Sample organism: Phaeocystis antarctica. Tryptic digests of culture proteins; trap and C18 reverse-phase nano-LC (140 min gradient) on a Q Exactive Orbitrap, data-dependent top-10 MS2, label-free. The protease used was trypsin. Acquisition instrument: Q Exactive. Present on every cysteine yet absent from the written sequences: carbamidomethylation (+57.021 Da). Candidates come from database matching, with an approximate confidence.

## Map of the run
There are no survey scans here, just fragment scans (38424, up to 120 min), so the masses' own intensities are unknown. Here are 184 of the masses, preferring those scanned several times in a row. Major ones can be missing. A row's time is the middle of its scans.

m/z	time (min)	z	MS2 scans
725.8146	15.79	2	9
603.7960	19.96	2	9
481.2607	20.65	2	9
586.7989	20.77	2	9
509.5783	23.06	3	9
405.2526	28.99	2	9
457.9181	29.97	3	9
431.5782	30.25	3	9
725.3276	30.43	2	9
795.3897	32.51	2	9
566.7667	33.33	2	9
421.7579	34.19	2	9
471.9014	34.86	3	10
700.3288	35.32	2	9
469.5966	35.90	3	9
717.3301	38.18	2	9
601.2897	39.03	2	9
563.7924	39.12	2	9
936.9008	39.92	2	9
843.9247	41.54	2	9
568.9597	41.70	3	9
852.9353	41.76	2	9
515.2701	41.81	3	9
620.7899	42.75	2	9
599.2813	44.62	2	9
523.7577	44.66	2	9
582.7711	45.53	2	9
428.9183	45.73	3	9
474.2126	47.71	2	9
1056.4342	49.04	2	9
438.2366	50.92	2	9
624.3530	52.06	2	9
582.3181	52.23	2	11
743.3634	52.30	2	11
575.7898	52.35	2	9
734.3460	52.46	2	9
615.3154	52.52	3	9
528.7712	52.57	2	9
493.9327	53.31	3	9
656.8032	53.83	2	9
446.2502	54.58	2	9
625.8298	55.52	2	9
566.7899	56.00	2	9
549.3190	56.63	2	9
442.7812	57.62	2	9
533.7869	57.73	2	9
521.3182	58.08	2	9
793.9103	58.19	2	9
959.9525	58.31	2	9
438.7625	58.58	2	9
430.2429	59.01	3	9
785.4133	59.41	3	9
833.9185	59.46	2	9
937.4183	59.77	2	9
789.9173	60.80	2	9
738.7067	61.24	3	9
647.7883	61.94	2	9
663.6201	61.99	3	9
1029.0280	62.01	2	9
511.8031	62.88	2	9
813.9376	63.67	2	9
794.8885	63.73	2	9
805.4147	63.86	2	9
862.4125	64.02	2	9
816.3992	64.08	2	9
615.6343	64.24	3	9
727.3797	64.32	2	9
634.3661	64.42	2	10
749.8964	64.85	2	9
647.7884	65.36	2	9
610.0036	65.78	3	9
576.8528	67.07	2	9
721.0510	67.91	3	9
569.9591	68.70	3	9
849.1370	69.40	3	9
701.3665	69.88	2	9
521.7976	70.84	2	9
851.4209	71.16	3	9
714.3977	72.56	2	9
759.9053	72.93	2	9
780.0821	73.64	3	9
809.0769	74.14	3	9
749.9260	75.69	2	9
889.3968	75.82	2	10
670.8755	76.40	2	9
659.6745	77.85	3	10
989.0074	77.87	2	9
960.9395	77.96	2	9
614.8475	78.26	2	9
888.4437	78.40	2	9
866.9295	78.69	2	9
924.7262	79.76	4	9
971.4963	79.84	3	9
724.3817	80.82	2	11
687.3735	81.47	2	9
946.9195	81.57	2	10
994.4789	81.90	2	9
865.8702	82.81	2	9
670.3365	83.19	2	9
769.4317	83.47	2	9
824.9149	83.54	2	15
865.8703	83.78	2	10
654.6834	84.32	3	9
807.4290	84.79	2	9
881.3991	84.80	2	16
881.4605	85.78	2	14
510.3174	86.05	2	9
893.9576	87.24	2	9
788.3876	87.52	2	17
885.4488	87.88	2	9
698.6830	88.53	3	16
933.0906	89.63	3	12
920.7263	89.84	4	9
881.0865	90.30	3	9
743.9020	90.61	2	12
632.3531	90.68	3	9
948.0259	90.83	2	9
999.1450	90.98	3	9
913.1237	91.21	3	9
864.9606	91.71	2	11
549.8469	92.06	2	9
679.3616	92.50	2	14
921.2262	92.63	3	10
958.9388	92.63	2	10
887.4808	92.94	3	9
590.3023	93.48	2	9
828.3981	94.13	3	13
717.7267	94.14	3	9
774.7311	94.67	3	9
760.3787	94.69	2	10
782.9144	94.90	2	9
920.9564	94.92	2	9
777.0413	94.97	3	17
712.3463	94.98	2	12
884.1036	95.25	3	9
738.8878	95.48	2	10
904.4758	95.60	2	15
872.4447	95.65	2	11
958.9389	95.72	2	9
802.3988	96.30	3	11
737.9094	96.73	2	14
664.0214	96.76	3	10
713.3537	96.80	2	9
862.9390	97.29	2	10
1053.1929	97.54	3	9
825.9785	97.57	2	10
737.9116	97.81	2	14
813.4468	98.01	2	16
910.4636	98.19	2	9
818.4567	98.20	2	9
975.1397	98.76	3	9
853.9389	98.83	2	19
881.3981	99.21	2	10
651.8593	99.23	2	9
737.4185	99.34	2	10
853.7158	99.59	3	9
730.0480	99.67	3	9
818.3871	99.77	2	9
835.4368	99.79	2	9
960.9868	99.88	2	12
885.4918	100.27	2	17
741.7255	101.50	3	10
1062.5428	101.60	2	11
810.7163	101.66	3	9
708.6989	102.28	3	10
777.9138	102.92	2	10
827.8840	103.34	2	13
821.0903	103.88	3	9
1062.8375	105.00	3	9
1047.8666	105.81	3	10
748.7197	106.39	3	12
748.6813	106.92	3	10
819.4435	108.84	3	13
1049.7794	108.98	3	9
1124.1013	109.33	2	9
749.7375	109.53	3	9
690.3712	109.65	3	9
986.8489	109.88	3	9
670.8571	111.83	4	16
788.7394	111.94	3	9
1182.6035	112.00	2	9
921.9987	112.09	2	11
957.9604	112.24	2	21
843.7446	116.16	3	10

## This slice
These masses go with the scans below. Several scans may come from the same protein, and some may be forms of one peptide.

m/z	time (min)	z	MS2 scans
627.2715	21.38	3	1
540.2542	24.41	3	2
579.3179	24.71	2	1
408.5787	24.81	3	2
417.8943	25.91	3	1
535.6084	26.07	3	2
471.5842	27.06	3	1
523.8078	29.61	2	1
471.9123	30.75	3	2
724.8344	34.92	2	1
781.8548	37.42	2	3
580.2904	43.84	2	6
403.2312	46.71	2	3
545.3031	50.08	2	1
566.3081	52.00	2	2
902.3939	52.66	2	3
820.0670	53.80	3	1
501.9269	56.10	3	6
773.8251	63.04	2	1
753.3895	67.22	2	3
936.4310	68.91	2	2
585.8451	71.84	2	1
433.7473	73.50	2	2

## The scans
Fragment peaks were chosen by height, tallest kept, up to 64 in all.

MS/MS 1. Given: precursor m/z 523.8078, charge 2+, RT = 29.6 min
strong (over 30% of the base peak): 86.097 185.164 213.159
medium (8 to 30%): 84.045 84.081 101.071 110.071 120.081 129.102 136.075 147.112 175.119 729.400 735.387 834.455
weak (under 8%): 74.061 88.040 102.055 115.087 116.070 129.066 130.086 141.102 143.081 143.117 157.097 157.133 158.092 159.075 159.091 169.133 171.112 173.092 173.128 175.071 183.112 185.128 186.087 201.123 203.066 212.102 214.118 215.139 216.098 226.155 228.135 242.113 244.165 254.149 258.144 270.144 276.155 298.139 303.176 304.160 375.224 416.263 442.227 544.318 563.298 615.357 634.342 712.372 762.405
Explained peaks: nothing assigned
Peptide candidates: not identified

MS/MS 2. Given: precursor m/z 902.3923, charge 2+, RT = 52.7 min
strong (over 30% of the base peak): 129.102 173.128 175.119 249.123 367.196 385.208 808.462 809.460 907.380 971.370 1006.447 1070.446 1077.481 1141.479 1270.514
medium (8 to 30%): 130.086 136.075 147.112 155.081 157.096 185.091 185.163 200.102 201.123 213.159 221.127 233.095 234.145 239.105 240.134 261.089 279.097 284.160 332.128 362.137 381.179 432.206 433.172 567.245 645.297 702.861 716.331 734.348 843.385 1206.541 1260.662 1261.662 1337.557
Explained peaks:
- y1+ +K, 147.112
- y2+ +S, 234.145
- y3+ +M[+15.9949], 381.179
- y5+ +AD, 567.245
- y9+, 971.370
- y10+ +V, 1070.446
- y11+ +A, 1141.479
- y12+ +E, 1270.514
- b2+ +SI, 201.123
- b7+, 734.348
- y1-H2O+, 129.102
- y1-NH3+, 130.086
- y4-CH4SO+, 432.206
- y9-CH4SO+, 907.380
- y10-CH4SO+, 1006.447
- y11-CH4SO+, 1077.481
- b3-H2O+, 284.160
- b4-H2O+, 385.208
- b6-H2O+, 645.297
- b7-H2O+, 716.331
- a2+, 173.128
- int MEA, 332.128
- int TME, 362.137
- int TMEA, 433.172
Peptide candidates:
- SITTMEAVGEM[+15.9949]AADM[+15.9949]SK	99%

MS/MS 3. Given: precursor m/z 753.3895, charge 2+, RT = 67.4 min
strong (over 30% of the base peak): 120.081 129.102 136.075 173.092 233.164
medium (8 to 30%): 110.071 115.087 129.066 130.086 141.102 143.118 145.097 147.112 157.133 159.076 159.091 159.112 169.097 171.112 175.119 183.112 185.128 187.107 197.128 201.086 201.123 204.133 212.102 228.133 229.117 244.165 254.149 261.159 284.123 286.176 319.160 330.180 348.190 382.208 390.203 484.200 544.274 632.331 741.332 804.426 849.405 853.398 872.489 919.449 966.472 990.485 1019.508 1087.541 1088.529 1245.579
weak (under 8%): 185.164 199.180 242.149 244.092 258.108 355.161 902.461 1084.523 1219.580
Explained peaks:
- y1+ +K, 147.112
- y7+, 804.426
- y8+ +D, 919.449
- y9+ +A, 990.485
- y10+ +P, 1087.541
- y10++, 544.274
- b2+ +FL, 261.159
- b3+ +S, 348.190
- y1-H2O+, 129.102
- y1-NH3+, 130.086
- b3-H2O+, 330.180
- a2+, 233.164
- int ADA, 258.108
- int PAD, 284.123
- int APAD, 355.161
- int PADAE, 484.200
- immonium F, 120.081
- immonium W, 159.091
Peptide candidates:
- FLSAPADAEWATVK	90%

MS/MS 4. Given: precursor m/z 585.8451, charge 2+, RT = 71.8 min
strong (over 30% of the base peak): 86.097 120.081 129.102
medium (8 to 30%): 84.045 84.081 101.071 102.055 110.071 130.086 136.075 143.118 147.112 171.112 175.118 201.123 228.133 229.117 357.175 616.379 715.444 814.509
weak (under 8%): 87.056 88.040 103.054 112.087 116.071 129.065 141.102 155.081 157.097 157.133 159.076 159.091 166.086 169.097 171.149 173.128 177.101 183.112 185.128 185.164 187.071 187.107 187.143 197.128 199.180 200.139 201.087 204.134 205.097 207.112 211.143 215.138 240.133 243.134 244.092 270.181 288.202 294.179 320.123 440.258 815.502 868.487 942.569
Explained peaks:
- y1+ +R, 175.118
- y2+ +L, 288.202
- y5+ +TIN, 616.379
- y6+ +V, 715.444
- y7+ +V, 814.509
- y8+ +Q, 942.569
- b2+ +DL, 229.117
- b3+ +Q, 357.175
- a1+, 88.040
- a2+, 201.123
- immonium Q-NH3, 84.045
- immonium L/I, 86.097
- immonium N, 87.056
- immonium Q, 101.071
- immonium R-NH3, 112.087
Peptide candidates:
- DLQVVTINLR	99%

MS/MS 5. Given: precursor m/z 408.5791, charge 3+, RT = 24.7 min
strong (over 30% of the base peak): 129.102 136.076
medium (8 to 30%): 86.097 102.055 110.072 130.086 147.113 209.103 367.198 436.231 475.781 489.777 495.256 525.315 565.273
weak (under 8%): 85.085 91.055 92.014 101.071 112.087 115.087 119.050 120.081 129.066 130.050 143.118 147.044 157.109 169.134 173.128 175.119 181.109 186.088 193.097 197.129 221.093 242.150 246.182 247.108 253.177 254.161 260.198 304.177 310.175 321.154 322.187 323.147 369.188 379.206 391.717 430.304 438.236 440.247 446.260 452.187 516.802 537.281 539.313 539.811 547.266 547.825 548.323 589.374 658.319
Explained peaks:
- y1+ +K, 147.113
- y2+ +V, 246.182
- y3++ +V, 173.128
- b2+ +RP, 254.161
- b3+ +D, 369.188
- b7++, 391.717
- b8++ +P, 440.247
- b9++ +V, 489.777
- b10++ +V, 539.313
- y1-H2O+, 129.102
- y1-NH3+, 130.086
- immonium L/I, 86.097
- immonium R-NH3, 112.087
- b10++ isotope, 539.811
Peptide candidates:
- RPDGSLRPVVK	99%
Probably co-isolated: HAIGGEYGAGYK [z=3] - b2+ 209.103, y2+ 310.175, b3+ 322.187, y3+ 367.198, b4+ 379.206, b5+ 436.231, y4+ 438.236, y5+ 495.256, b6+ 565.273, y6+ 658.319

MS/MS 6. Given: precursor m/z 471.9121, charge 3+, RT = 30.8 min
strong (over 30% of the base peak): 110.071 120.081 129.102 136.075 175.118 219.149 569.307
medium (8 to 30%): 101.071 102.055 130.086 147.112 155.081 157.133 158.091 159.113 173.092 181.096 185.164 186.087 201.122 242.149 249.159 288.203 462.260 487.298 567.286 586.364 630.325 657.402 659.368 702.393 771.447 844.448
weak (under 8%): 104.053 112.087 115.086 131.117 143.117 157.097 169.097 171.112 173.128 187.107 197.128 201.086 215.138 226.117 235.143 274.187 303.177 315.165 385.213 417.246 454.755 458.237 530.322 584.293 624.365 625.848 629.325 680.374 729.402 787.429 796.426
Explained peaks:
- y1+ +R, 175.118
- y2+ +Q, 303.177
- y4+ +AL, 487.298
- y5+ +V, 586.364
- y6+ +A, 657.402
- y7+ +N, 771.447
- y8++ +H, 454.755
- y11++ +SN[+0.9840]G, 584.293
- y1-NH3+, 158.091
- a2+, 219.149
- int AVA, 242.149
- immonium Q, 101.071
- immonium H, 110.071
- immonium R-NH3, 112.087
- immonium F, 120.081
Peptide candidates:
- FVSN[+0.9840]GHNAVALQR	95%

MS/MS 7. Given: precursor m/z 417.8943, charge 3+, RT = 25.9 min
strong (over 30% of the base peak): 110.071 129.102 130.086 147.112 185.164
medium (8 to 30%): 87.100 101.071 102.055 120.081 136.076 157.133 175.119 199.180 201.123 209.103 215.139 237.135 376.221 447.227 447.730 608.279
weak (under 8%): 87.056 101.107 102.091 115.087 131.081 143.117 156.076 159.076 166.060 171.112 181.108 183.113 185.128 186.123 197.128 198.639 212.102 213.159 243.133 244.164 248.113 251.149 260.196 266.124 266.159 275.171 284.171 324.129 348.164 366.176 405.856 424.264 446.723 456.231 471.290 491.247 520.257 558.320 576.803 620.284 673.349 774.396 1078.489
Explained peaks:
- y1+ +K, 147.112
- y2+ +L, 260.196
- y4+ +PN, 471.290
- y5+ +S, 558.320
- y6+ +D, 673.349
- y7+ +T, 774.396
- y8++ +H, 456.231
- y10++ +GA, 520.257
- y11++ +L, 576.803
- b2+ +VL, 213.159
- y1-H2O+, 129.102
- y1-NH3+, 130.086
- y8-H2O++, 447.227
- a2+, 185.164
- int GAH, 266.124
- immonium N, 87.056
- immonium K, 101.107
- immonium H, 110.071
- y8-H2O++ isotope, 447.730
Peptide candidates:
- VLGAHTDSPNLK	99%
Probably co-isolated: LLEVHADSGKEDTGAK [z=4] - y3+ 275.171, y5+ 491.247, y6+ 620.284, y11+ 1078.489

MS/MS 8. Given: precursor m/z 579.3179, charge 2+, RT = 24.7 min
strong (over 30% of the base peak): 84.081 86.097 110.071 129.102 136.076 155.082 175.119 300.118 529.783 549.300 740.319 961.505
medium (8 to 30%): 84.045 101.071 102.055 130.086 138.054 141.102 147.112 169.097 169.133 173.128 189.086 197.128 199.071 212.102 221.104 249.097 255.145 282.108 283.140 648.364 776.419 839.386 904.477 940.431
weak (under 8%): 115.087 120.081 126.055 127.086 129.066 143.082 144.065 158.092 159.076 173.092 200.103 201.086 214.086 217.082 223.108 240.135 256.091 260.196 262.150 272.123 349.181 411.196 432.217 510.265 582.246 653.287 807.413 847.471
Explained peaks:
- y1+ +R, 175.119
- y2+ +S, 262.150
- y3+ +S, 349.181
- y5+ +TV, 549.300
- y6+ +V, 648.364
- y7+ +Q, 776.419
- y8+ +A, 847.471
- y9+ +G, 904.477
- y10+ +G, 961.505
- y11++ +P, 529.783
- b2+ +VP, 197.128
- b6+, 510.265
- y1-NH3+, 158.092
- a2+, 169.133
- int PGG, 212.102
- int PGGA, 283.140
- int PGGAQ, 411.196
- immonium Q-NH3, 84.045
- immonium Q, 101.071
Peptide candidates:
- VPGGAQVTVSSR	99%

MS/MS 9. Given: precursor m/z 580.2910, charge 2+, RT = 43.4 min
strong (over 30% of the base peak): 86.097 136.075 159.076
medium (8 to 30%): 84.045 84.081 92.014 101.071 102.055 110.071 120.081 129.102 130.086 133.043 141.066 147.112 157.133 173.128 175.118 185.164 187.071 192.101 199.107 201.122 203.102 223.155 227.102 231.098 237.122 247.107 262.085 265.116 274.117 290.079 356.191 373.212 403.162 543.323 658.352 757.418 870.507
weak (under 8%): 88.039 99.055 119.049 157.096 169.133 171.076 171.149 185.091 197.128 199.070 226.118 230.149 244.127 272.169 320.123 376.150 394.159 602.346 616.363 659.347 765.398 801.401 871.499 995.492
Explained peaks:
- y1+ +R, 175.118
- y5+, 543.323
- y5++, 272.169
- y6+ +D, 658.352
- y7+ +V, 757.418
- y8+ +L, 870.507
- b2+ +CE, 290.079
- b3+ +L, 403.162
- y3-NH3+, 356.191
- a1+, 133.043
- a2+, 262.085
- immonium E-H2O, 84.045
- immonium L/I, 86.097
- immonium D, 88.039
- immonium E, 102.055
Peptide candidates:
- CELVDGIPTR	99%

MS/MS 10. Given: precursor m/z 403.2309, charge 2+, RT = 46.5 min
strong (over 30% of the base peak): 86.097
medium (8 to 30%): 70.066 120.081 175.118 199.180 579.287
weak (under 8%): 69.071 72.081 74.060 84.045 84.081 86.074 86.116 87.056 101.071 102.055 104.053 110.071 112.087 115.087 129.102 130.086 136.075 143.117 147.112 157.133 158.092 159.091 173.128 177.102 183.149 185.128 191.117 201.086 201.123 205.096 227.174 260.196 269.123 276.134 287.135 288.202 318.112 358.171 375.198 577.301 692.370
Explained peaks:
- y1+ +R, 175.118
- y3+ +AE, 375.198
- y5+ +GF, 579.287
- y6+ +L, 692.370
- b2+ +IL, 227.174
- y1-NH3+, 158.092
- y2-NH3+, 287.135
- y3-NH3+, 358.171
- a2+, 199.180
- int GF-CO, 177.102
- int AE, 201.086
- int GF, 205.096
- int GFA, 276.134
- immonium E-H2O, 84.045
- immonium L/I, 86.097
- immonium E, 102.055
- immonium R-NH3, 112.087
- immonium F, 120.081
Peptide candidates:
- ILGFAER	95%

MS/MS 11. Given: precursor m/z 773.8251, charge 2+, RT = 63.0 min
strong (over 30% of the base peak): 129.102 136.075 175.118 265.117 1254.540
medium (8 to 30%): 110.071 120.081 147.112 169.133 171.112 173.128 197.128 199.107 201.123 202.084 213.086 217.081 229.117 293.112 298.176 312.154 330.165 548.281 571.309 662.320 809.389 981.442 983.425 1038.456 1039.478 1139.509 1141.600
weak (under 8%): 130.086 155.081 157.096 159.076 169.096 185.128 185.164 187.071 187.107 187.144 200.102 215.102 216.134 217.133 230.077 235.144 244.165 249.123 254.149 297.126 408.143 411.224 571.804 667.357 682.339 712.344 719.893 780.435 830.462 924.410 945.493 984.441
Explained peaks:
- y1+ +R, 175.118
- y4+ +PFE, 548.281
- y5+ +N, 662.320
- y6+ +F, 809.389
- y7+ +D, 924.410
- y8+ +G, 981.442
- y9+ +G, 1038.456
- y10+ +T, 1139.509
- y11+ +D, 1254.540
- b2+ +YE, 293.112
- b3+ +D, 408.143
- a2+, 265.117
- int TG, 159.076
- int DT, 217.081
- int GGD, 230.077
- immonium F, 120.081
- immonium Y, 136.075
Peptide candidates:
- YEDTGGDFNPFER	99%

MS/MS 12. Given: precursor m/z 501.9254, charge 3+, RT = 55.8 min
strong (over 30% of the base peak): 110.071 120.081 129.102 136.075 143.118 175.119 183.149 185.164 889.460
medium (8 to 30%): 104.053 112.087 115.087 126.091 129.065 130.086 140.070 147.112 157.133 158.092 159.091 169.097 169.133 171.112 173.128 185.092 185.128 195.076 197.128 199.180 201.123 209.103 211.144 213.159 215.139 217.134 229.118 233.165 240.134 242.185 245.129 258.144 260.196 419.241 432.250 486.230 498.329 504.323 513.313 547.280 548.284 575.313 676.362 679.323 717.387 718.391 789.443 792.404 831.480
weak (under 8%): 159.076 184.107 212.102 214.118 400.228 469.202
Explained peaks:
- y1+ +R, 175.119
- y3+ +IM, 419.241
- y4+ +E, 548.284
- y5+ +M, 679.323
- y6+ +L, 792.404
- y7+ +P, 889.460
- y1-NH3+, 158.092
- b2-H2O+, 212.102
- b5-H2O+, 469.202
- immonium M, 104.053
- immonium R-NH3, 112.087
Peptide candidates:
- QTGAEKPLMEIMR	99%

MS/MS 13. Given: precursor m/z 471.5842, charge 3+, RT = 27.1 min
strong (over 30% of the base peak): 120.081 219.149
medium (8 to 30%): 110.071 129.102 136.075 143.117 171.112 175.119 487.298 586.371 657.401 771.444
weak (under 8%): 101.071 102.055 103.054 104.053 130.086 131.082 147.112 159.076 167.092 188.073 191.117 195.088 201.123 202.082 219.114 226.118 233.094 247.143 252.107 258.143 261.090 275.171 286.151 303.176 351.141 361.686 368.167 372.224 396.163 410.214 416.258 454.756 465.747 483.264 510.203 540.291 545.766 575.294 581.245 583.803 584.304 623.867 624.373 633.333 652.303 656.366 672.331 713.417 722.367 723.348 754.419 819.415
Compared with scan 6, the neutral mass is about 0.98 Da lighter. The peaks in common include that scan's y1+, y2+, y4+, y5+, y6+, y7+ and y8++. Moved by the same mass, divided by the ion's charge: that scan's y11++ to 583.803.
Explained peaks:
- y1+ +R, 175.119
- y2+ +Q, 303.176
- y3+ +L, 416.258
- y4+ +A, 487.298
- y5+ +V, 586.371
- y6+ +A, 657.401
- y7+ +N, 771.444
- y8++ +H, 454.756
- y9++ +G, 483.264
- y10++ +N, 540.291
- y11++ +S, 583.803
- y12++ +V, 633.333
- b2+ +FV, 247.143
- y2-NH3+, 286.151
- y7-NH3+, 754.419
- y11-NH3++, 575.294
- a2+, 219.149
- int AV-CO, 143.117
- int GH-CO, 167.092
- int AV, 171.112
- int GH, 195.088
- int SN, 202.082
- int HN, 252.107
- int SNGH, 396.163
- immonium Q, 101.071
- immonium H, 110.071
- immonium F, 120.081
- y11++ isotope, 584.304
Peptide candidates:
- FVSNGHNAVALQR	99%

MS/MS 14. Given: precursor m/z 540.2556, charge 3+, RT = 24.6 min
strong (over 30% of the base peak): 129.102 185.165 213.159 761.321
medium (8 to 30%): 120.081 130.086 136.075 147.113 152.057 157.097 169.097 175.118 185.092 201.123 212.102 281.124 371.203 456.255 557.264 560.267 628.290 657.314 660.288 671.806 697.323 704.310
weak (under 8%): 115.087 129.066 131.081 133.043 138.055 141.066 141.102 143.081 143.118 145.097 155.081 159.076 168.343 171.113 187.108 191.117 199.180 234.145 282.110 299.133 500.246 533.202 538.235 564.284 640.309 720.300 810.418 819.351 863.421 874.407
Explained peaks:
- y1+ +K, 147.113
- y2+ +S, 234.145
- y3+ +H, 371.203
- y4+ +E, 500.246
- y5+ +G, 557.264
- y7+ +GM[+15.9949], 761.321
- y8+ +I, 874.407
- y12++, 660.288
- b2+ +LV, 213.159
- y1-H2O+, 129.102
- y1-NH3+, 130.086
- y6-CH4SO+, 640.309
- y7-CH4SO+, 697.323
- y12-CH4SO++, 628.290
- a2+, 185.165
- int SPN-H2O, 281.124
- int SPN, 299.133
Peptide candidates:
- LVSPNSM[+15.9949]IGM[+15.9949]GEHSK	99%

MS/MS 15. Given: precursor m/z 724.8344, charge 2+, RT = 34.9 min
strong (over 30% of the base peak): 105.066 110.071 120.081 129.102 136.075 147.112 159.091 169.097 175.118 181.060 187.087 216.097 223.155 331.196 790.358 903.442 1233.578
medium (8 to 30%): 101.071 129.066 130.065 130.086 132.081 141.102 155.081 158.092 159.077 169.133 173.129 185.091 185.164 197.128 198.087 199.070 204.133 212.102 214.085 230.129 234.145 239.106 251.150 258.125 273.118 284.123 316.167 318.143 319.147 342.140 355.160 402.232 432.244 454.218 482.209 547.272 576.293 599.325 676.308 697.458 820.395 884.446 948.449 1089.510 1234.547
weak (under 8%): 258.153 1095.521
Explained peaks:
- y1+ +K, 147.112
- y2+ +S, 234.145
- y3+ +P, 331.196
- y4+ +T, 432.244
- y5+ +D, 547.272
- y6+ +E, 676.308
- y7+ +N, 790.358
- y8+ +I, 903.442
- y9+ +W, 1089.510
- y11+ +GS, 1233.578
- b2+ +SQ, 216.097
- b3+ +G, 273.118
- y1-H2O+, 129.102
- y1-NH3+, 130.086
- b2-H2O+, 198.087
- b2-NH3+, 199.070
- b4-H2O+, 342.140
- immonium Q, 101.071
- immonium W, 159.091
Peptide candidates:
- SQGSWINEDTPSK	99%

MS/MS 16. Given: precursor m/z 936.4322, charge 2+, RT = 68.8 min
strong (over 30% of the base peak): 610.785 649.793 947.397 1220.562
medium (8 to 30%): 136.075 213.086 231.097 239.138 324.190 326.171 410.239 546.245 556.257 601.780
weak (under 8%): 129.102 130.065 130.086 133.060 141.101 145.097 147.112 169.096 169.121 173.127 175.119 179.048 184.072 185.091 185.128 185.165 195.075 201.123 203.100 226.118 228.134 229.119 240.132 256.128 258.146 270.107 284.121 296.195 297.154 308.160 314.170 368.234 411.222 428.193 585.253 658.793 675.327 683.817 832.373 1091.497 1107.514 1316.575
Explained peaks: nothing assigned
Peptide candidates: unidentified

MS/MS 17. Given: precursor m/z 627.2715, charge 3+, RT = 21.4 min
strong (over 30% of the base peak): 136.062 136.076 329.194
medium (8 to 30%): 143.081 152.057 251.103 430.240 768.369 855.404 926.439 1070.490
Explained peaks:
- y3+ +PGR, 329.194
- y4+ +T, 430.240
- y8+, 768.369
- y9+ +S, 855.404
- y10+ +A, 926.439
- y12+ +GS, 1070.490
- b2+ +AA, 143.081
- int YS, 251.103
- immonium Y, 136.076
Peptide candidates:
- AAYSCADAGSASGSGHTPGR	90%

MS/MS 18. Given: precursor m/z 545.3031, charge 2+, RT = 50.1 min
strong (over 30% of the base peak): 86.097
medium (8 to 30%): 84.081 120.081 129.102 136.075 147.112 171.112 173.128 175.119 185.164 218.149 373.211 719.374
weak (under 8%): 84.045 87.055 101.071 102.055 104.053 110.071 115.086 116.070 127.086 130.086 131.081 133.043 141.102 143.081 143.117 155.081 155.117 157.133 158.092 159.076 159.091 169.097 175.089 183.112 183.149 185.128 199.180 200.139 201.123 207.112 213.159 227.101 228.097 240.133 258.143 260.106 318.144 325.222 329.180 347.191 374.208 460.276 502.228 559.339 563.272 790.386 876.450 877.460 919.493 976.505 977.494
Explained peaks:
- y1+ +K, 147.112
- y2+ +A, 218.149
- y3+ +E, 347.191
- y4+ +L, 460.276
- y5+ +V, 559.339
- y6+ +C, 719.374
- y8+ +SI, 919.493
- y9+ +G, 976.505
- b2+ +LG, 171.112
- b3+ +S, 258.143
- y1-H2O+, 129.102
- y1-NH3+, 130.086
- y2-H2O+, 200.139
- y2-NH3+, 201.123
- y3-H2O+, 329.180
- b3-H2O+, 240.133
- a2+, 143.117
- int VL-CO, 185.164
- int VL, 213.159
- int CV, 260.106
- int CVLE, 502.228
- immonium E-H2O, 84.045
- immonium K-NH3, 84.081
- immonium L/I, 86.097
- immonium E, 102.055
- immonium C(cam), 133.043
Peptide candidates:
- LGSICVLEAK	99%

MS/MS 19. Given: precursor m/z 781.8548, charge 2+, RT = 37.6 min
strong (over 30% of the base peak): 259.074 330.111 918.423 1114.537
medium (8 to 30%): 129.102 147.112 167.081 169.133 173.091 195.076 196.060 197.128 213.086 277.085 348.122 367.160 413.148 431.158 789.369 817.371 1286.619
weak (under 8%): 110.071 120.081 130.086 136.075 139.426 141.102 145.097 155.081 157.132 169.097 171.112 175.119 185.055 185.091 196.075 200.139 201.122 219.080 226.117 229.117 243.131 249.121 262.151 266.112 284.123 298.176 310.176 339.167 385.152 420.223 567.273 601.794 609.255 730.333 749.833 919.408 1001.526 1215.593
Explained peaks:
- y1+ +K, 147.112
- y2+ +Y, 310.176
- y4+ +EQ, 567.273
- y5+ +Y, 730.333
- y6+ +S, 817.371
- y7+ +T, 918.423
- y9+ +PV, 1114.537
- y10+ +T, 1215.593
- y11+ +A, 1286.619
- b2+ +EM[+15.9949], 277.085
- b3+ +A, 348.122
- y1-H2O+, 129.102
- y1-NH3+, 130.086
- y3-H2O+, 420.223
- b2-CH4SO+, 213.086
- b2-H2O+, 259.074
- b3-CH4SO+, 284.123
- b3-H2O+, 330.111
- b4-H2O+, 431.158
- int AT-CO, 145.097
- int AT-H2O, 155.081
- int PV-CO, 169.133
- int AT, 173.091
- int PV, 197.128
- int VT, 201.122
- int M[+15.9949]A, 219.080
- int TPV, 298.176
- immonium Y, 136.075
Peptide candidates:
- EM[+15.9949]ATPVTSYEQYK	99%

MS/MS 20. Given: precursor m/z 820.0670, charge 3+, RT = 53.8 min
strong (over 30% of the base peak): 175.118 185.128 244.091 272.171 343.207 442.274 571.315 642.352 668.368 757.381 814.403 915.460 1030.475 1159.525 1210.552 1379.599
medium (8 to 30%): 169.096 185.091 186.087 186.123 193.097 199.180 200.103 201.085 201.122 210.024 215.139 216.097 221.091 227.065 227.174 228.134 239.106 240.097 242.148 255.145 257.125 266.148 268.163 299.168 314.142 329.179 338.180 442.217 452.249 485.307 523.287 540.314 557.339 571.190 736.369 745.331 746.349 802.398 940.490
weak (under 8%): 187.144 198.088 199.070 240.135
Explained peaks:
- y1+ +R, 175.118
- y2+ +P, 272.171
- y3+ +A, 343.207
- y4+ +V, 442.274
- y5+ +E, 571.315
- y6+ +A, 642.352
- y7+ +D, 757.381
- y8+ +G, 814.403
- y9+ +T, 915.460
- y10+ +D, 1030.475
- y11+ +E, 1159.525
- y13+ +GY, 1379.599
- b2+ +LL, 227.174
- b6+, 540.314
- b7+ +Q, 668.368
- y2-NH3+, 255.145
- y14-H2O++, 745.331
- b6-NH3+, 523.287
- a2+, 199.180
- int AP, 169.096
- int PS, 185.091
- int QG, 186.087
- int GY-CO, 193.097
- int AQ, 200.103
- int AE, 201.085
- int GY, 221.091
- int VQ, 228.134
- int GDA, 244.091
- int QQ, 257.125
- int VAP, 268.163
- int LGGA, 299.168
- int GGAQ, 314.142
Peptide candidates:
- LLGGAQQPSVQGYEDTGDAEVAPR	99%

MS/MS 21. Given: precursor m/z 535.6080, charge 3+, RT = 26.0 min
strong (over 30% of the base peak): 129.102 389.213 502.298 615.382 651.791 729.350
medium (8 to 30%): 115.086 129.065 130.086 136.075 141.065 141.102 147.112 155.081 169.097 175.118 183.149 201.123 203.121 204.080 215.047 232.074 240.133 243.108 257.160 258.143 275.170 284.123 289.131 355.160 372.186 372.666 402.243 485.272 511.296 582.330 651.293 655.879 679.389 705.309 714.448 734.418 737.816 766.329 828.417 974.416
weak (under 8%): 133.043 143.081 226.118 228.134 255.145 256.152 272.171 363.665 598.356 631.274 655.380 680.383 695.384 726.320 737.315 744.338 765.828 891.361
Explained peaks:
- y1+ +K, 147.112
- y2+ +Q, 275.170
- y3+ +N, 389.213
- y4+ +I, 502.298
- y5+ +I, 615.382
- y6+ +V, 714.448
- b2+ +AC, 232.074
- b7+, 744.338
- b7++, 372.666
- b8+ +M[+15.9949], 891.361
- y1-H2O+, 129.102
- y1-NH3+, 130.086
- y2-H2O+, 257.160
- y2-NH3+, 258.143
- y3-NH3+, 372.186
- y4-NH3+, 485.272
- y5-NH3+, 598.356
- b7-H2O+, 726.320
- b7-H2O++, 363.665
- a2+, 204.080
- int PGE, 284.123
- int PGETM[+15.9949]V, 631.274
- immonium C(cam), 133.043
Peptide candidates:
- ACKPGETM[+15.9949]VIINQK	99%

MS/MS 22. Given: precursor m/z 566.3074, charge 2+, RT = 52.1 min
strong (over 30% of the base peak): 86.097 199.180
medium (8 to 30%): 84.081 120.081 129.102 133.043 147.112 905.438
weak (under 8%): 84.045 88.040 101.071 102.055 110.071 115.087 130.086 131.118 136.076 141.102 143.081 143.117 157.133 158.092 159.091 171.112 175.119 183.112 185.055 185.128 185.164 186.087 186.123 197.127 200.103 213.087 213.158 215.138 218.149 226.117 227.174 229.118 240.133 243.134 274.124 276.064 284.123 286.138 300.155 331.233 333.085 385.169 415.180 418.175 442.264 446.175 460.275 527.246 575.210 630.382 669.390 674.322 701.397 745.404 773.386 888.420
Explained peaks:
- y1+ +K, 147.112
- y2+ +A, 218.149
- y3+ +L, 331.233
- y4+ +E, 460.275
- y6+ +GI, 630.382
- y7+ +D, 745.404
- y8+ +C, 905.438
- b2+ +LL, 227.174
- y1-H2O+, 129.102
- y1-NH3+, 130.086
- y4-H2O+, 442.264
- a2+, 199.180
- int GI-CO, 143.117
- int LA-CO, 157.133
- int GI, 171.112
- int LA, 185.128
- int IE-CO, 215.138
- int IE, 243.134
- int CD, 276.064
- int DGI, 286.138
- int GIE, 300.155
- int CDG, 333.085
- int DGIE, 415.180
- immonium E-H2O, 84.045
- immonium K-NH3, 84.081
- immonium L/I, 86.097
- immonium D, 88.040
- immonium E, 102.055
- immonium C(cam), 133.043
Peptide candidates:
- LLCDGIELAK	99%

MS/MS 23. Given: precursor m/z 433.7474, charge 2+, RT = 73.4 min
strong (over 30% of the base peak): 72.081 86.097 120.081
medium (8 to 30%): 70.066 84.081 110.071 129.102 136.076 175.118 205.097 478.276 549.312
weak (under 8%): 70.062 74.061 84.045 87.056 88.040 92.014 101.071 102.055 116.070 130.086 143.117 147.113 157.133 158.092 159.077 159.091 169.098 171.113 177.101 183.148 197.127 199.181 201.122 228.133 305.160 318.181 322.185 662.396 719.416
Explained peaks:
- y1+ +R, 175.118
- y2+ +F, 322.185
- y4+ +GV, 478.276
- y5+ +A, 549.312
- y6+ +L, 662.396
- y7+ +G, 719.416
- b2+ +FG, 205.097
- b3+ +L, 318.181
- y1-NH3+, 158.092
- y2-NH3+, 305.160
- a2+, 177.101
- int GL-CO, 143.117
- int GL, 171.113
- int AGV, 228.133
- immonium V, 72.081
- immonium L/I, 86.097
- immonium F, 120.081
Peptide candidates:
- FGLAGVFR	99%

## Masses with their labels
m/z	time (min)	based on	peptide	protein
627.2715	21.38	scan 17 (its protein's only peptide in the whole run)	AAYSCADAGSASGSGHTPGR	Uncharacterized protein (A0A7S0F3G6) (rests on one peptide)
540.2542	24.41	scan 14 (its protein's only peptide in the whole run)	LVSPNSM[+15.9949]IGM[+15.9949]GEHSK	Vesicle-fusing ATPase (A0A7S0EUD4) (rests on one peptide)
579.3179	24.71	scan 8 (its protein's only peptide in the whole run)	VPGGAQVTVSSR	UTP-monosaccharide-1-phosphate uridylyltransferase (A0A7S0I373) (rests on one peptide)
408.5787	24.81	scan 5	RPDGSLRPVVK	WIBG Mago-binding domain-containing protein (A0A7S0HL36)
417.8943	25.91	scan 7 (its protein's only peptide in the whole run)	VLGAHTDSPNLK	aspartyl aminopeptidase (A0A7S0HYI1) (rests on one peptide)
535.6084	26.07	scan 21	ACKPGETM[+15.9949]VIINQK	T-complex protein 1 subunit zeta (A0A7S0DY82)
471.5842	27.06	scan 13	FVSNGHNAVALQR	Uncharacterized protein (A0A7S0F3G3)
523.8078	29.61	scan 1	no label	-
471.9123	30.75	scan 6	FVSN[+0.9840]GHNAVALQR	Uncharacterized protein (A0A7S0F3G3)
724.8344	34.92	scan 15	SQGSWINEDTPSK	Alkyl hydroperoxide reductase subunit C/ Thiol specific antioxidant domain-containing protein (A0A7S0I5C3)
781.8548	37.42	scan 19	EM[+15.9949]ATPVTSYEQYK	Uncharacterized protein (A0A7S0F3G3)
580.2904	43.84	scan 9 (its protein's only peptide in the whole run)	CELVDGIPTR	Uncharacterized protein (A0A7S0F396) (rests on one peptide)
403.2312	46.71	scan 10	ILGFAER	T-complex protein 1 subunit zeta (A0A7S0DY82)
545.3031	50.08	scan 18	LGSICVLEAK	WIBG Mago-binding domain-containing protein (A0A7S0HL36)
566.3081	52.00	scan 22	LLCDGIELAK	T-complex protein 1 subunit zeta (A0A7S0DY82)
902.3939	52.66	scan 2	SITTMEAVGEM[+15.9949]AADM[+15.9949]SK	Uncharacterized protein (A0A7S0EL28)
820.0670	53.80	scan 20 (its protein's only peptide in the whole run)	LLGGAQQPSVQGYEDTGDAEVAPR	KOW domain-containing protein (A0A7S0F4A6) (rests on one peptide)
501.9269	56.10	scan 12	QTGAEKPLMEIMR	Uncharacterized protein (A0A7S0EL28)
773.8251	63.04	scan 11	YEDTGGDFNPFER	Alkyl hydroperoxide reductase subunit C/ Thiol specific antioxidant domain-containing protein (A0A7S0I5C3)
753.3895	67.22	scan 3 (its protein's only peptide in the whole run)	FLSAPADAEWATVK	Uncharacterized protein (A0A7S0DZ57) (rests on one peptide)
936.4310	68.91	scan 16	no label	-
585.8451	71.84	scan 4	DLQVVTINLR	Prohibitin (A0A7S0HM41)
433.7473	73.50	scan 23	FGLAGVFR	Uncharacterized protein (A0A7S0EL28)

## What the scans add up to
- Scans 2, 12 and 23: 3 peptides of Uncharacterized protein (PANT1444_LOCUS8833, A0A7S0EL28). These scans cover residues 163-175 and 264-288 of its 302 residues.
- Scans 5 and 18: 2 peptides of WIBG Mago-binding domain-containing protein (PANT1444_LOCUS10309, A0A7S0HL36). These scans cover residues 39-49 and 144-153 of its 242 residues.
- Scans 6, 13 and 19: 2 peptides of Uncharacterized protein (PANT1444_LOCUS16853, A0A7S0F3G3). These scans cover residues 159-171 and 186-198 of its 610 residues.
- Scans 10, 21 and 22: 3 peptides of T-complex protein 1 subunit zeta (PANT1444_LOCUS1413, A0A7S0DY82). These scans cover residues 119-128, 286-299 and 348-354 of its 535 residues.
- Scans 11 and 15: 2 peptides of Alkyl hydroperoxide reductase subunit C/ Thiol specific antioxidant domain-containing protein (PANT1444_LOCUS21085, A0A7S0I5C3). These scans cover residues 69-81 and 209-221 of its 238 residues.